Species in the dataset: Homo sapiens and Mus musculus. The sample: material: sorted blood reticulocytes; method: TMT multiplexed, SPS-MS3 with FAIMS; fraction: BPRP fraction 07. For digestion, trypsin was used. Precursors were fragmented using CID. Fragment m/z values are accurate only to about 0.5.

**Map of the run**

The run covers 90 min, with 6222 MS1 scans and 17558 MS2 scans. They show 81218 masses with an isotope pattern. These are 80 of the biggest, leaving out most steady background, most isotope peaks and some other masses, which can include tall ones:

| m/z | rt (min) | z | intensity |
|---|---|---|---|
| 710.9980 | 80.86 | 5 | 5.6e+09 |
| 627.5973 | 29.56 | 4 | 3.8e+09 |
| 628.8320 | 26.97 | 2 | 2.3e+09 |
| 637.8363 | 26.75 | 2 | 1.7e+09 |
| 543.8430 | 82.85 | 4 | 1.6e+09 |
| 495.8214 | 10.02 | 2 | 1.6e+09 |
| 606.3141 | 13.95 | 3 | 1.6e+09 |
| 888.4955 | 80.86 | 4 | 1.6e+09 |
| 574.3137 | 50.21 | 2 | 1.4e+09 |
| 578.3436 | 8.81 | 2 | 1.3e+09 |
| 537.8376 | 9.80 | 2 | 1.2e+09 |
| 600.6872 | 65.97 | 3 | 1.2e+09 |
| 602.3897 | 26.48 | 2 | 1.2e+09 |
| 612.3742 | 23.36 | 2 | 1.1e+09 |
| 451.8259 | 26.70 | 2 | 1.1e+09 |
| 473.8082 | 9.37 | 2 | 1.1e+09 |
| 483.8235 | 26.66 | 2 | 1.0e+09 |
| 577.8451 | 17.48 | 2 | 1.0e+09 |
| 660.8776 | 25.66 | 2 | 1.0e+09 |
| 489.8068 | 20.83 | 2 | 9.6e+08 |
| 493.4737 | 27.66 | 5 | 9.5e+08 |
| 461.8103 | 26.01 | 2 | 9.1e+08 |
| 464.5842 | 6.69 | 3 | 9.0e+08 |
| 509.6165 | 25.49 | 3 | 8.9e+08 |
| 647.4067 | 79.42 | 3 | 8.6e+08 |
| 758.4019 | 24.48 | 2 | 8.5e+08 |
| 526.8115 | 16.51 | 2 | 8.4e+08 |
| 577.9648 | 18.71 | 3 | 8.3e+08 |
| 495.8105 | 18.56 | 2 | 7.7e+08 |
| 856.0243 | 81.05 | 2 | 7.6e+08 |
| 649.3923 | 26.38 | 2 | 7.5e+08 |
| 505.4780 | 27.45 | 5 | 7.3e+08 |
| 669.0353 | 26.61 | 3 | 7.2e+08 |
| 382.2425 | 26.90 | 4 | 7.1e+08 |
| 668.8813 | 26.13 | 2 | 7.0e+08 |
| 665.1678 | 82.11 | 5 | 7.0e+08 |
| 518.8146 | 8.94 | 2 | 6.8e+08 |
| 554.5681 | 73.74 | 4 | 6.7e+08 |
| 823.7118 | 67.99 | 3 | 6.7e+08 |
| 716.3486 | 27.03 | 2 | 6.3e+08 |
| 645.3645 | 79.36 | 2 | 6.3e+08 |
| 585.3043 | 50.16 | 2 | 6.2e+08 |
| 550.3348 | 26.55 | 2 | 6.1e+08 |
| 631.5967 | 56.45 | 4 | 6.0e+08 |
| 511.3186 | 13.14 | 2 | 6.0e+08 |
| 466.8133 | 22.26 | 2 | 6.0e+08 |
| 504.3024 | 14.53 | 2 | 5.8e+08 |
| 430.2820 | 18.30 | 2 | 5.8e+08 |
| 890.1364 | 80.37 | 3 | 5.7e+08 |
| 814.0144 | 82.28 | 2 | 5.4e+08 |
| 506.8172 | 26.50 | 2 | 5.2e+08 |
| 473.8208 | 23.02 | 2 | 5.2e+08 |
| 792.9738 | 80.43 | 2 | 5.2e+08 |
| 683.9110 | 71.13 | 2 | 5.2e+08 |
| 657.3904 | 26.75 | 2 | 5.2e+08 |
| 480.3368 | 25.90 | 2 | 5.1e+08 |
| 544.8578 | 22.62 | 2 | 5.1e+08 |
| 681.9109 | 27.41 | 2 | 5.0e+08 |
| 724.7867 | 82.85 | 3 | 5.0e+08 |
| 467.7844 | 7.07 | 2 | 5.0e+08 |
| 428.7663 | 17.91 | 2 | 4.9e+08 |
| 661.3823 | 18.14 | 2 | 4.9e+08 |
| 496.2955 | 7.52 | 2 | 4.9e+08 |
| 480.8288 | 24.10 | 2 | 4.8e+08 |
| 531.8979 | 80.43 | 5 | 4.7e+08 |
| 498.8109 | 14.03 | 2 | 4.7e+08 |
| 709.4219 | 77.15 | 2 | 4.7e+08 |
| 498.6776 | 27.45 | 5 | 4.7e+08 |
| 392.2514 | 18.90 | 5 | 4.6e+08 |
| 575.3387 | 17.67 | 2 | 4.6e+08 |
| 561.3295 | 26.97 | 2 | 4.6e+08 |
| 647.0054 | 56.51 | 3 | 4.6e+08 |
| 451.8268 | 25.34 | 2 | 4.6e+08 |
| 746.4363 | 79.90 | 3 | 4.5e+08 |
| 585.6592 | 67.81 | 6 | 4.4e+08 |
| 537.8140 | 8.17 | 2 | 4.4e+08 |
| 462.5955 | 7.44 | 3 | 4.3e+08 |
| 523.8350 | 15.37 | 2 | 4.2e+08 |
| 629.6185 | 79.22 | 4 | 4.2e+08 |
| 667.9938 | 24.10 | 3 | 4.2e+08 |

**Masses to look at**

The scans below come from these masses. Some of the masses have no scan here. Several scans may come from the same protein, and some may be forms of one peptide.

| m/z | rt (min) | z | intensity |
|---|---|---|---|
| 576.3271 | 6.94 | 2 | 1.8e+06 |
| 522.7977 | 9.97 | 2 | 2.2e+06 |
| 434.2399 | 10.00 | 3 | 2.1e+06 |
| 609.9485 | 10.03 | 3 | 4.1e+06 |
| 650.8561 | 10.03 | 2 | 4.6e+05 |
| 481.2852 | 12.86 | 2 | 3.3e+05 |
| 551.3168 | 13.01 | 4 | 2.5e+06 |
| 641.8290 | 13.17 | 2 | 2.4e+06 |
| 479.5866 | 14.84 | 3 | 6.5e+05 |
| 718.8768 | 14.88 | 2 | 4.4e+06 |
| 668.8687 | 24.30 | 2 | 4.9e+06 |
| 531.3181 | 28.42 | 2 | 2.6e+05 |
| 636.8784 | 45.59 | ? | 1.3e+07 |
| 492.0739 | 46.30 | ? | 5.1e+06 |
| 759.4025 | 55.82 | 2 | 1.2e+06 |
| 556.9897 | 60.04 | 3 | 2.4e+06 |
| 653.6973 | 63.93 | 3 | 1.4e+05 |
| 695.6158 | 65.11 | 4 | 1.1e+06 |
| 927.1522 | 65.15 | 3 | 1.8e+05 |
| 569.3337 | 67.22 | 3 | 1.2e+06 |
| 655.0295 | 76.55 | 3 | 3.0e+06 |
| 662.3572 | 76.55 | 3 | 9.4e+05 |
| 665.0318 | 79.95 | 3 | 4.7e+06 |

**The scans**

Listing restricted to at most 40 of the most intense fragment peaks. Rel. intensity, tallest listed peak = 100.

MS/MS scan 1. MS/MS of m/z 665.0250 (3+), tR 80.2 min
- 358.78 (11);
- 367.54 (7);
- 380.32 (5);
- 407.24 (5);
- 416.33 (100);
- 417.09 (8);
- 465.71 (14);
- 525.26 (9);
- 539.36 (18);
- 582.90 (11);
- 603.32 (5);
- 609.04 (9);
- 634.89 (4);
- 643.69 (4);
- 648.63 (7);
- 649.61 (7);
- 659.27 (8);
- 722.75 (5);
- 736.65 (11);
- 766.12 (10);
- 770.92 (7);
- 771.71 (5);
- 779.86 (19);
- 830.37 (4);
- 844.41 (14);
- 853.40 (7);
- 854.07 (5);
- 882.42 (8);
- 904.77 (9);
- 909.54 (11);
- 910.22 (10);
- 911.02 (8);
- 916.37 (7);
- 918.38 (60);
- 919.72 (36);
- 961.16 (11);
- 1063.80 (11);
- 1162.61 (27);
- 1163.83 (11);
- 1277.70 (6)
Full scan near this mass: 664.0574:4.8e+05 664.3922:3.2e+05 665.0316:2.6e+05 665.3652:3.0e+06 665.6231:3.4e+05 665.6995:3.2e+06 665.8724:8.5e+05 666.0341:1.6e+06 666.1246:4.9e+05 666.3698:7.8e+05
Proposed sequence: (tmt)-K(tmt)EDVFSC(cam)FSFLR
Confidence in the match: very strong, 99%
Protein: Dihydroxyacetone phosphate acyltransferase (Gnpat, P98192)
What each peak is: 416.33 b3^2, 1162.61 y9, 779.86 b9^2, 539.36 b5^2, 465.71 b4^2, 844.41 b10-H2O^2, 358.78 b2^2, 582.90 b6^2, 736.65 b8^2, 910.22 b11^2, 659.27 precursor-H2O^3, 853.40 b10^2, 770.92 b9-H2O^2, 916.37 y7, 1277.70 y10

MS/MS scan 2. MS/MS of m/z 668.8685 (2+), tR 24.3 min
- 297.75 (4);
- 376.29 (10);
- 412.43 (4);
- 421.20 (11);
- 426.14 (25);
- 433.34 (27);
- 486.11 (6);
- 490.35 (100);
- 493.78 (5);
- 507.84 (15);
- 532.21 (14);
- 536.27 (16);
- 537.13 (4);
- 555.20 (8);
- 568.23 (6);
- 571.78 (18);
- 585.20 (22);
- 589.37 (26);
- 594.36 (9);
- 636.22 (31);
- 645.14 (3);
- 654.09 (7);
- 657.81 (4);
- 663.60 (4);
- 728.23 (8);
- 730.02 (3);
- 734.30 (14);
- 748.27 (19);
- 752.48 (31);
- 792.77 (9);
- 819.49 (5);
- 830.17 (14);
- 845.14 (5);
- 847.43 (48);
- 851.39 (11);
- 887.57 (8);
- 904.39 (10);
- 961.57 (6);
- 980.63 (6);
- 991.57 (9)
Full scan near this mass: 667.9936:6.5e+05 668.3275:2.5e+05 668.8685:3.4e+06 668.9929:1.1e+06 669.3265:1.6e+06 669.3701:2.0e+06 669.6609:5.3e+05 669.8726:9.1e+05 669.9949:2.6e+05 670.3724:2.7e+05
Proposed sequence: NIEEVYVGGK(tmt)
Confidence in the match: very strong, 99%
Protein: Guanine deaminase (Gda, Q9R111)
What each peak is: 490.35 y3, 847.43 b7, 752.48 y5, 433.34 y2, 589.37 y4, 585.20 b5, 748.27 b6, 851.39 y6, 904.39 b8, 376.29 y1, 568.23 b5-NH3, 961.57 b9, 486.11 b4, 980.63 y7, 819.49 a7

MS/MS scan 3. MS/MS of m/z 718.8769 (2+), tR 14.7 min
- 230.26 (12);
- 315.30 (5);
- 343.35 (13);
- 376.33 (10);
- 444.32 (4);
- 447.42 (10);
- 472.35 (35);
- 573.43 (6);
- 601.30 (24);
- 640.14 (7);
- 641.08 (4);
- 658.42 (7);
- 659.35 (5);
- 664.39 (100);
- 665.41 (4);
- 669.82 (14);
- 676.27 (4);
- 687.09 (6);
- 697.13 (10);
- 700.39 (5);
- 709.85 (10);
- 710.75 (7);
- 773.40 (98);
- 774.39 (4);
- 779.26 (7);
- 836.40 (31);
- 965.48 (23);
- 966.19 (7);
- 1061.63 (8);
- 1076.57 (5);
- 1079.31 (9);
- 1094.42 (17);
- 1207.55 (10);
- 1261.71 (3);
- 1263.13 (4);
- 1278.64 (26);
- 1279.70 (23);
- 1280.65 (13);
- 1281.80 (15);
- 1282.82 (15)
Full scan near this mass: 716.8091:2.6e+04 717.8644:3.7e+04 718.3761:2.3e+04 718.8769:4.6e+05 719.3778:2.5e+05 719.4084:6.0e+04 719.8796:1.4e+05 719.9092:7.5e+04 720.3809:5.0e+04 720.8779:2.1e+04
Proposed sequence: (tmt)-LEEGDGC(cam)AK(tmt)
Confidence in the match: very strong, 99%
Protein: Alpha-adducin (Add1, F8WHZ9)
What each peak is: 664.39 y4, 773.40 b5, 472.35 b2, 836.40 y6, 601.30 b3, 965.48 y7, 1094.42 y8, 343.35 b1, 447.42 y2, 376.33 y1, 709.85 precursor-H2O^2, 1061.63 b8, 658.42 b4, 573.43 a3, 1076.57 y8-H2O, 315.30 a1, 774.39 b5 isotope, 665.41 y4 isotope, 444.32 a2

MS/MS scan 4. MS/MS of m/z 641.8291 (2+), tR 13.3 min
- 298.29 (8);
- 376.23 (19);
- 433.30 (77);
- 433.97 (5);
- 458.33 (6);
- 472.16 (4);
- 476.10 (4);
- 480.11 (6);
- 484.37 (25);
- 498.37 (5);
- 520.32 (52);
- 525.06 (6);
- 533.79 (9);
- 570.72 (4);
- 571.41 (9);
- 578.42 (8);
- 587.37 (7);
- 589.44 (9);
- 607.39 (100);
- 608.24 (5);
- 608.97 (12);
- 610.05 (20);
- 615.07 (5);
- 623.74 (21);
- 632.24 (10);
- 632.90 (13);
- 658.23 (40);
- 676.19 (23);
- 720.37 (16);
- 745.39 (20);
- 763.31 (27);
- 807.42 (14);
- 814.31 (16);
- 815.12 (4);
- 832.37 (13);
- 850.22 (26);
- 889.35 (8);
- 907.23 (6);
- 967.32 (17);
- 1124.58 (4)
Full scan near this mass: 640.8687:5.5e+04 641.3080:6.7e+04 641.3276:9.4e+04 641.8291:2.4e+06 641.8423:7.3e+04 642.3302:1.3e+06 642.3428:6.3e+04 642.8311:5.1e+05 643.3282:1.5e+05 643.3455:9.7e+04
Proposed sequence: DTVC(cam)SLSSGK(tmt)
Confidence in the match: very strong, 99%
Protein: Phospholipase A-2-activating protein (Plaa, P27612)
What each peak is: 607.39 y4, 433.30 y2, 520.32 y3, 658.23 b6-H2O, 763.31 b7, 850.22 b8, 484.37 y7^2, 676.19 b6, 376.23 y1, 967.32 y7, 720.37 y5, 807.42 y6, 632.90 precursor-H2O^2, 832.37 b8-H2O, 533.79 y8^2, 889.35 b9-H2O, 907.23 b9, 608.24 y4 isotope, 476.10 b4

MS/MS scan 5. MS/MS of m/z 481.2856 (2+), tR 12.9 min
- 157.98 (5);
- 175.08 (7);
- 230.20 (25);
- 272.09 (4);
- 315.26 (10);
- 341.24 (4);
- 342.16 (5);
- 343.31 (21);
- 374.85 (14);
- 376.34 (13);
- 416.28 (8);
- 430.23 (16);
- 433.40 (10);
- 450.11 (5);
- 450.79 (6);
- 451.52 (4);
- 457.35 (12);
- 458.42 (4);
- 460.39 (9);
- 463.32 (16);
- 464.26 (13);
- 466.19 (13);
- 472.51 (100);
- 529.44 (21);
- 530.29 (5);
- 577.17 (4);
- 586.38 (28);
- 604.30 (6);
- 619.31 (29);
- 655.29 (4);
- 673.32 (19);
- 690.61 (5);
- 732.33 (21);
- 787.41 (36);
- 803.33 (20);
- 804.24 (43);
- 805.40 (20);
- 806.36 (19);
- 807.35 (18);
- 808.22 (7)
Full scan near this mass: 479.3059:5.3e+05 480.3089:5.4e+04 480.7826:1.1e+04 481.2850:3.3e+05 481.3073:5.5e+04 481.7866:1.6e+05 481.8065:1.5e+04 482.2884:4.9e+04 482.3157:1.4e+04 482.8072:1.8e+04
Proposed sequence: (tmt)-LSVGSNR
Confidence in the match: strong, 85%
Protein: Bridge-like lipid transfer protein family member 1 (Bltp1, A2AAE1)
What each peak is: 472.51 precursor-H2O^2, 787.41 b6, 619.31 y6, 586.38 b4, 529.44 b3, 343.31 b1, 673.32 b5, 430.23 b2, 376.34 y3, 433.40 y4, 315.26 a1, 416.28 y4-NH3, 175.08 y1, 530.29 b3 isotope, 157.98 y1-NH3, 272.09 y2-NH3, 655.29 b5-H2O

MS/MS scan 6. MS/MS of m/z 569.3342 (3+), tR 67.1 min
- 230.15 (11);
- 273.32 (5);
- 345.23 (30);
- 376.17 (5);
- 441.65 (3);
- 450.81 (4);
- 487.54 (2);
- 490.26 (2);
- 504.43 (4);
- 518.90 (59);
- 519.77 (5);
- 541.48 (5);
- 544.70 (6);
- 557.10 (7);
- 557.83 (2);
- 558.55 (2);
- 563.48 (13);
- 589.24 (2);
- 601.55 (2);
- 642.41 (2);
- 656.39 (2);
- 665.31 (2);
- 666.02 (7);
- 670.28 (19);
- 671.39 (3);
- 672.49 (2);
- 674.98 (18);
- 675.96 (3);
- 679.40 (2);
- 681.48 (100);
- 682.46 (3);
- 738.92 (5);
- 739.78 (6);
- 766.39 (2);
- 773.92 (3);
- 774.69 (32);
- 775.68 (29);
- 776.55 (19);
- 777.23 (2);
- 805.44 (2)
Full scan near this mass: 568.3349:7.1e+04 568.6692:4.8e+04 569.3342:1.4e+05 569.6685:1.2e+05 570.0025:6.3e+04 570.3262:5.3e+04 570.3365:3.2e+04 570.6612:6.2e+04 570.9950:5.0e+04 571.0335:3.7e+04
Proposed sequence: none found

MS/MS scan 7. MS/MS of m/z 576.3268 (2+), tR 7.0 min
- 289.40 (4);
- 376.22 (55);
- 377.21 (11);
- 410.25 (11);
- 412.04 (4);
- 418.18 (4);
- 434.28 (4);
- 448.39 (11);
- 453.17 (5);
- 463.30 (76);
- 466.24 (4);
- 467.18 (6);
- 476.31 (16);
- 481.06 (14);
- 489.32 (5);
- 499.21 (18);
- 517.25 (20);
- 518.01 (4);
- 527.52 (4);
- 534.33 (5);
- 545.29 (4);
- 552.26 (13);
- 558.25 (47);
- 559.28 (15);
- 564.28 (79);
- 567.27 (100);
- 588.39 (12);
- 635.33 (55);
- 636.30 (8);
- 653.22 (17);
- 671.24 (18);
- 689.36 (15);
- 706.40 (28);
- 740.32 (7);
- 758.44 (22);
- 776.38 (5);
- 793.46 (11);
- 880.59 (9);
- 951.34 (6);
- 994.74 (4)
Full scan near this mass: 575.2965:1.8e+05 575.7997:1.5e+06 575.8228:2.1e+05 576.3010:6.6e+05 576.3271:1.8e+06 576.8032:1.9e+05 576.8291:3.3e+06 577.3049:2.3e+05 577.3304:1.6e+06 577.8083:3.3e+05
Proposed sequence: VTASSAATSK(tmt)
Confidence in the match: very strong, 99%
Protein: Calpastatin (Cast, P51125)
What each peak is: 567.27 precursor-H2O^2, 564.28 y3, 463.30 y2, 376.22 y1, 635.33 y4, 706.40 y5, 758.44 b9-H2O, 517.25 b6, 499.21 b6-H2O, 671.24 b8-H2O, 476.31 y8^2, 689.36 b8, 588.39 b7, 793.46 y6, 377.21 y1 isotope, 880.59 y7, 636.30 y4 isotope, 489.32 a6, 418.18 a5

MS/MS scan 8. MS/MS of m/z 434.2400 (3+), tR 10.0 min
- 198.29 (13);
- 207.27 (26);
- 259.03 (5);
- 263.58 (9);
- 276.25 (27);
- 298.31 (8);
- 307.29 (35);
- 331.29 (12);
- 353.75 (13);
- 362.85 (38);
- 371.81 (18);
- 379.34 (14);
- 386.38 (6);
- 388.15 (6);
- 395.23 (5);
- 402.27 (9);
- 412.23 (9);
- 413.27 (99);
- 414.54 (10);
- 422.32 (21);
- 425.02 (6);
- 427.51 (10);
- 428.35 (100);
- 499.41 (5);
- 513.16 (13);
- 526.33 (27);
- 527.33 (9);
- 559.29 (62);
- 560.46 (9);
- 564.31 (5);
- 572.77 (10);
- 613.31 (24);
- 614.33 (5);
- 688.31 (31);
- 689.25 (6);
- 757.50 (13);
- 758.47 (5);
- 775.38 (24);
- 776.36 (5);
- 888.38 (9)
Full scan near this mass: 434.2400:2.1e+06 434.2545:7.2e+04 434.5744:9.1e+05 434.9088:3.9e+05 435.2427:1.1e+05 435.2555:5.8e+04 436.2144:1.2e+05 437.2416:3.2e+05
Proposed sequence: (tmt)-TVEESLHTR
Confidence in the match: very strong, 99%
Protein: Calcium and integrin-binding protein 1 (Cib1, Q9Z0F4)
What each peak is: 428.35 precursor-H2O^3, 413.27 y3, 559.29 b3, 362.85 y6-H2O^2, 307.29 y5^2, 688.31 b4, 276.25 y2, 526.33 y4, 207.27 y3^2, 613.31 y5, 775.38 b5, 371.81 y6^2, 379.34 b5-H2O^2, 513.16 b7^2, 331.29 b1, 402.27 a2, 263.58 y4^2, 412.23 b2-H2O, 888.38 b6, 560.46 b3 isotope, 527.33 y4 isotope, 298.31 y5-H2O^2, 388.15 b5^2, 689.25 b4 isotope, 776.36 b5 isotope, 395.23 y3-H2O, 614.33 y5 isotope

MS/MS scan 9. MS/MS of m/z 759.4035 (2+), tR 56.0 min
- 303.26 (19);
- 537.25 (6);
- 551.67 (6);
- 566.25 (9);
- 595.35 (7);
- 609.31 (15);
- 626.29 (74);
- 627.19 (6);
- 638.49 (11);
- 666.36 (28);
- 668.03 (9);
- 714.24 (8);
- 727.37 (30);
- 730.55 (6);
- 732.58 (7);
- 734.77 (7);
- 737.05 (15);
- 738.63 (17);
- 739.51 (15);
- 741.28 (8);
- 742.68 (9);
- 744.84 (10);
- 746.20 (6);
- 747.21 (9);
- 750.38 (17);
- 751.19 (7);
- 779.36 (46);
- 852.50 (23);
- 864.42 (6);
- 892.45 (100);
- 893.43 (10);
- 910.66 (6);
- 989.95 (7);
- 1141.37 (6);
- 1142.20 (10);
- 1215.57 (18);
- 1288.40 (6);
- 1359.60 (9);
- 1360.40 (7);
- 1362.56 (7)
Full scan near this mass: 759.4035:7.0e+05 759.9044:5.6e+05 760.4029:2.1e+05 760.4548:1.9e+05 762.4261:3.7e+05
Proposed sequence: (tmt)-FC(cam)ELLPPEQR
Confidence in the match: very strong, 99%
Protein: Calcium and integrin-binding protein 1 (Cib1, Q9Z0F4)
What each peak is: 892.45 b5, 626.29 y5, 779.36 b4, 666.36 b3, 852.50 y7, 303.26 y2, 1215.57 b8, 750.38 precursor-H2O^2, 609.31 y5-NH3, 893.43 b5 isotope, 864.42 a5, 537.25 b2, 627.19 y5 isotope

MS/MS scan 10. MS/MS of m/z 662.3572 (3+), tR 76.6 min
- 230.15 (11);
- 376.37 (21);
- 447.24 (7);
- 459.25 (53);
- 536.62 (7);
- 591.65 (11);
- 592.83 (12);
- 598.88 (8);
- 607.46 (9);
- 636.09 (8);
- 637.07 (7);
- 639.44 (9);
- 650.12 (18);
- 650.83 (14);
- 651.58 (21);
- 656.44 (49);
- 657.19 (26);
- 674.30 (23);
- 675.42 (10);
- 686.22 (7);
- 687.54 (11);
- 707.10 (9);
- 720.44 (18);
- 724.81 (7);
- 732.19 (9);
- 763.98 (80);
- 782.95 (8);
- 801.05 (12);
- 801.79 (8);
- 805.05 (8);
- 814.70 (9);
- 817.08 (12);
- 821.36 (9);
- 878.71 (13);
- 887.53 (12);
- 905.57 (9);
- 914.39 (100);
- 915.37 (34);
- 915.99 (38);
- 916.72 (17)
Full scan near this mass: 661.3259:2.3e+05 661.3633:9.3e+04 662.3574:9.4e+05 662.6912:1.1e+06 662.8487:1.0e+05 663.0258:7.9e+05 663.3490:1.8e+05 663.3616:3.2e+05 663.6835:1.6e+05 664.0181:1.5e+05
Proposed sequence: (tmt)-NDLNPMFLDQVAK(tmt) plus a sodium ion in place of a proton (+21.982 Da), site not determined
Confidence in the match: strong, 90%
Protein: Phospholipase A-2-activating protein (Plaa, P27612)
What each peak is: 914.39 b6, 763.98 y11^2, 459.25 b2, 915.37 b6 isotope, 674.30 y4, 376.37 y1, 720.44 b10^2, 650.83 y9^2, 592.83 y8-H2O^2, 675.42 y4 isotope, 821.36 y12^2, 447.24 y2, 536.62 y7^2, 686.22 b4

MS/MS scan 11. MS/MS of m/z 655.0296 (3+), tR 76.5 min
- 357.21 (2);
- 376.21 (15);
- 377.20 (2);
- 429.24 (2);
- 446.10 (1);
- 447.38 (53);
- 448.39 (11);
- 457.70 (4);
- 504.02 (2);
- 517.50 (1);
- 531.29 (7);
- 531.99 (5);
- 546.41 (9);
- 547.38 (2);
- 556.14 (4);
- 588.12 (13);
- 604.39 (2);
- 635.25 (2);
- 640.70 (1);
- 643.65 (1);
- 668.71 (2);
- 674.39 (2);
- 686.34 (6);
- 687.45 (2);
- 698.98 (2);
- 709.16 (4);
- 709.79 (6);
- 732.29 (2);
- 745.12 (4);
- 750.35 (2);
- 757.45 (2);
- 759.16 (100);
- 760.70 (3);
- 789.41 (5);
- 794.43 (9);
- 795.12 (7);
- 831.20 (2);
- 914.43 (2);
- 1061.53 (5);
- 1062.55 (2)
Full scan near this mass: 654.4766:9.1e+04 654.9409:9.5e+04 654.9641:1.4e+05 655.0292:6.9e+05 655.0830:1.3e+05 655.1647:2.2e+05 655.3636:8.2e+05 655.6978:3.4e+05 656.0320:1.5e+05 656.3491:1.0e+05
Against scan 10, the neutral mass is about 21.98 Da lighter. The peaks in common include scan 10's b4, b6, y1, y2 and y4. Shifted by that mass, divided by the ion's charge: scan 10's b10^2 to 709.79.
Proposed sequence: (tmt)-NDLNPMFLDQVAK(tmt)
Confidence in the match: very strong, 99%
Protein: Phospholipase A-2-activating protein (Plaa, P27612)
What each peak is: 759.16 b11^2, 447.38 y2, 376.21 y1, 588.12 b8^2, 448.39 y2 isotope, 794.43 b12^2, 546.41 y3, 531.29 b7^2, 686.34 b4, 709.79 b10^2, 1061.53 b7, 789.41 y5, 457.70 b6^2, 914.43 b6, 674.39 y4, 377.20 y1 isotope, 1062.55 b7 isotope, 547.38 y3 isotope

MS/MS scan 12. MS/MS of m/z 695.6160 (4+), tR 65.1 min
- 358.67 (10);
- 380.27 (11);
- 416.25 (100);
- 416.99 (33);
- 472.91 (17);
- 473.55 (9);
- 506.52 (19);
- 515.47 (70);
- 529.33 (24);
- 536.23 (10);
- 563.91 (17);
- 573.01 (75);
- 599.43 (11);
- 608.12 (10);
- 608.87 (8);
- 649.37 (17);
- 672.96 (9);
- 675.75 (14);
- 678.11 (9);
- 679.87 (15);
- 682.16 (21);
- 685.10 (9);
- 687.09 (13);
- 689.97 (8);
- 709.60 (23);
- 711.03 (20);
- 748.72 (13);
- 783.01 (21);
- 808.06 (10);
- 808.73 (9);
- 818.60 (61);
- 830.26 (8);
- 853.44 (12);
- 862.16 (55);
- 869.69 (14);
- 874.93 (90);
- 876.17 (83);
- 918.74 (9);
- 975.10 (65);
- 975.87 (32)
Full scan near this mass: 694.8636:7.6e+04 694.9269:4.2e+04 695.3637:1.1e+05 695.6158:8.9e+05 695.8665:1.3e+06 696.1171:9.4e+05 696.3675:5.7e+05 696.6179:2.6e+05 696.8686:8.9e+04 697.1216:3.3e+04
Proposed sequence: (tmt)-K(tmt)EDLISAFGTDDQTEIC(cam)K(tmt) with a sodium ion in place of a proton (+21.982 Da) (unlocalised)
Confidence in the match: strong, 90%
Protein: Ribosome maturation protein SBDS (Sbds, P70122)
What each peak is: 416.25 b3^2, 573.01 b6^2 or y7^2, 515.47 y6^2, 975.10 y15^2, 818.60 y12^2 or b11^2, 862.16 y13^2, 529.33 b5^2, 709.60 y10^2, 783.01 y11^2, 682.16 b8^2, 649.37 y3, 472.91 b4^2, 536.23 y2, 358.67 b2^2, 918.74 y14^2

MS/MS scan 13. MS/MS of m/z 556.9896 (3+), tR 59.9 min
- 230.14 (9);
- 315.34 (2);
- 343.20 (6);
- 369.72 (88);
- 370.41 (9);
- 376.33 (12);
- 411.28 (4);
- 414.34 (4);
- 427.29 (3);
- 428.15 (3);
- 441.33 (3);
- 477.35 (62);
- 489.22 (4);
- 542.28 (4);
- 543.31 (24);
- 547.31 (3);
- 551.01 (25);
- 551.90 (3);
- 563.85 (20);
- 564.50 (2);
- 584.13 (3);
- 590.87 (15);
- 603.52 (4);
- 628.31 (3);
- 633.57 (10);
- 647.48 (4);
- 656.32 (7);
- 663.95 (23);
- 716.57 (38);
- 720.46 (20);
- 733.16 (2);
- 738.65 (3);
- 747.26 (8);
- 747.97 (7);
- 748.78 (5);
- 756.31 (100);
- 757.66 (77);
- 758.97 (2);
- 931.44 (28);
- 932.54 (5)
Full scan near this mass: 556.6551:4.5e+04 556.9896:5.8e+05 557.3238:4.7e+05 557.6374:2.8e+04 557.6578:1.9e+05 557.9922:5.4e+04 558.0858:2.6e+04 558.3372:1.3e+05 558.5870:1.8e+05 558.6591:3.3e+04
Proposed sequence: unassigned

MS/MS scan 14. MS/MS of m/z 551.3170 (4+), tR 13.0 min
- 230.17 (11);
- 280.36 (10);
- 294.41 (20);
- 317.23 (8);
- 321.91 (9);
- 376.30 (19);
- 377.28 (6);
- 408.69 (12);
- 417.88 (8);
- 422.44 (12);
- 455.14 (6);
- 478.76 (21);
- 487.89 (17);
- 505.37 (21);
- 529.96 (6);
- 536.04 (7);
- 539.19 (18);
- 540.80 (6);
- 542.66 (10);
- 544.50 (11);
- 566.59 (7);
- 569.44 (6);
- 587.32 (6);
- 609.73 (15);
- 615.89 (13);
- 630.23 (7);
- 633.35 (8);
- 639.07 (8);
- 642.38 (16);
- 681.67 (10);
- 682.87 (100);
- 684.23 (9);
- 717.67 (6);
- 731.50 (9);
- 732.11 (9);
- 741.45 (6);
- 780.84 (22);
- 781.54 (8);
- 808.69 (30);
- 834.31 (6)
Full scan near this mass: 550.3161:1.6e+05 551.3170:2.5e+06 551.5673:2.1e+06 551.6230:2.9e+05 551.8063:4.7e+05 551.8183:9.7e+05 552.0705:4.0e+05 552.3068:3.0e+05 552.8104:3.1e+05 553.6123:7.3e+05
Proposed sequence: not identified

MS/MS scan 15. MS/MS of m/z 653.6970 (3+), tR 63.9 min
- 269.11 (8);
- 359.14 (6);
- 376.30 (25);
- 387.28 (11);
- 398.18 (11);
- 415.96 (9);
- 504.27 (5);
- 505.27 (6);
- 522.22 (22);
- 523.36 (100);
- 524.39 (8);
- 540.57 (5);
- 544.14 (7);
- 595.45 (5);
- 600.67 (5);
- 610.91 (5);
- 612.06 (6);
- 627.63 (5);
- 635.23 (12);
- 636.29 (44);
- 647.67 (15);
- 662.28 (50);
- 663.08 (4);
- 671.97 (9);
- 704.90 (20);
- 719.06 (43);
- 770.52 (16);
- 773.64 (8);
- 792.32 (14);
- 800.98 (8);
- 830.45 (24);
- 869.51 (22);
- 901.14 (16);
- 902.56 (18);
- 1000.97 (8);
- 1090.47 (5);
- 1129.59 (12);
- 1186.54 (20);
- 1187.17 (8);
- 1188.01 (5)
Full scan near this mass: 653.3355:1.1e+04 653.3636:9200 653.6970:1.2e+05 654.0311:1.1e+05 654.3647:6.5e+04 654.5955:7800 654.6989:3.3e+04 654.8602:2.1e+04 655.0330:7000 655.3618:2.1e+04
Proposed sequence: (tmt)-EGPSGLVMEGHLFK(tmt)
Confidence in the match: very strong, 99%
Protein: Arf-GAP with coiled-coil, ANK repeat and PH domain-containing protein 1 (Acap1, Q8K2H4)
What each peak is: 523.36 y2, 662.28 b11^2, 636.29 y3, 719.06 b12^2, 376.30 y1, 830.45 y5, 869.51 b7, 1186.54 b10, 770.52 b6, 647.67 precursor-H2O^3, 792.32 b13^2 or y13-H2O^2, 1129.59 b9, 387.28 y4^2, 398.18 b2-H2O, 415.96 y5^2, 773.64 y4, 800.98 y13^2, 524.39 y2 isotope, 505.27 y2-H2O, 359.14 b1, 1090.47 y7, 595.45 y8^2

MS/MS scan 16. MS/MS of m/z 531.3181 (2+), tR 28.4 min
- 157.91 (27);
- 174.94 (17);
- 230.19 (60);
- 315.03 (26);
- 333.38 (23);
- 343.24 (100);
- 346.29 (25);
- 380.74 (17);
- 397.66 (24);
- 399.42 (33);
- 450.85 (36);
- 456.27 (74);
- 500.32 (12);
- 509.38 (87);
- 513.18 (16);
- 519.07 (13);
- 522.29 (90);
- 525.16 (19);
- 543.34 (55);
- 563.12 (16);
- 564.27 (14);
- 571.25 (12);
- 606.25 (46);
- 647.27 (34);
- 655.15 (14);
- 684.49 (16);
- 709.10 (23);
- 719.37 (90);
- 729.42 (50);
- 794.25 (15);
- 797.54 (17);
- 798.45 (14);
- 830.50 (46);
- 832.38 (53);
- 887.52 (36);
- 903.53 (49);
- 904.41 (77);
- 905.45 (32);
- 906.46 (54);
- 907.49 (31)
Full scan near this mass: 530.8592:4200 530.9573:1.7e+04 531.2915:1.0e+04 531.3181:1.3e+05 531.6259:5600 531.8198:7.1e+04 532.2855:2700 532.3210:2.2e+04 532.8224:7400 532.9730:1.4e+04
Proposed sequence: (tmt)-LISWTGR
Confidence in the match: very strong, 99%
Protein: Bridge-like lipid transfer protein family member 1 (Bltp1, A2AAE1)
What each peak is: 343.24 b1, 522.29 precursor-H2O^2, 719.37 y6, 456.27 b2, 543.34 b3, 729.42 b4, 606.25 y5, 830.50 b5, 887.52 b6

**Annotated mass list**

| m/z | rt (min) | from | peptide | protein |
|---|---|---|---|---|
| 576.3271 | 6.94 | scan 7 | VTASSAATSK(tmt) | Cast |
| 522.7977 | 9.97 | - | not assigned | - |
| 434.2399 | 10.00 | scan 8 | (tmt)-TVEESLHTR | Cib1 |
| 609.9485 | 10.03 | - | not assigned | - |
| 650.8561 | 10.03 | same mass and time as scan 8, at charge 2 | (tmt)-TVEESLHTR | Cib1 |
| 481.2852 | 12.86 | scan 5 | (tmt)-LSVGSNR | Bltp1 |
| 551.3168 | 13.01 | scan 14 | not assigned | - |
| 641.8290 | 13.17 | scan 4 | DTVC(cam)SLSSGK(tmt) | Plaa |
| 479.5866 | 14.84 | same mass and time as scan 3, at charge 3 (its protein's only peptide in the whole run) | (tmt)-LEEGDGC(cam)AK(tmt) | Add1 (rests on one peptide) |
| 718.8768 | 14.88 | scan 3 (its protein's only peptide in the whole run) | (tmt)-LEEGDGC(cam)AK(tmt) | Add1 (rests on one peptide) |
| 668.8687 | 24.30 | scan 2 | NIEEVYVGGK(tmt) | Gda |
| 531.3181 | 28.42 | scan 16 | (tmt)-LISWTGR | Bltp1 |
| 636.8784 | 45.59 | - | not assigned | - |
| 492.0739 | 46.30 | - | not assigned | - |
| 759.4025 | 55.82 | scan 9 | (tmt)-FC(cam)ELLPPEQR | Cib1 |
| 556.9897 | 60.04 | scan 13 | not assigned | - |
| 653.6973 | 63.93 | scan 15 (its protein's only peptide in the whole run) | (tmt)-EGPSGLVMEGHLFK(tmt) | Acap1 (rests on one peptide) |
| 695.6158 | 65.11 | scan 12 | (tmt)-K(tmt)EDLISAFGTDDQTEIC(cam)K(tmt) with a sodium ion in place of a proton (+21.982 Da); the site is not settled | Sbds |
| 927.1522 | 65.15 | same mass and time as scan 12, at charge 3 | (tmt)-K(tmt)EDLISAFGTDDQTEIC(cam)K(tmt) plus a sodium ion in place of a proton (+21.982 Da), site not determined | Sbds |
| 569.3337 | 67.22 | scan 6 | not assigned | - |
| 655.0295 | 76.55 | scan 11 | (tmt)-NDLNPMFLDQVAK(tmt) | Plaa |
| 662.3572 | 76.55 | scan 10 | (tmt)-NDLNPMFLDQVAK(tmt) + a sodium ion in place of a proton (+21.982 Da) (site open) | Plaa |
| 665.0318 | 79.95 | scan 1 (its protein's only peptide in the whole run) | (tmt)-K(tmt)EDVFSC(cam)FSFLR | Gnpat (rests on one peptide) |

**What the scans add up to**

- Scans 4, 10 and 11: 2 peptides of Phospholipase A-2-activating protein (Plaa, P27612). These scans cover residues 113-122 and 437-449 of its 794 residues.
- Scans 5 and 16: 2 peptides of Bridge-like lipid transfer protein family member 1 (Bltp1, A2AAE1). These scans cover residues 4439-4445 and 4935-4941 of its 5005 residues.
- Scans 8 and 9: 2 peptides of Calcium and integrin-binding protein 1 (Cib1, Q9Z0F4). These scans cover residues 34-52 of its 191 residues.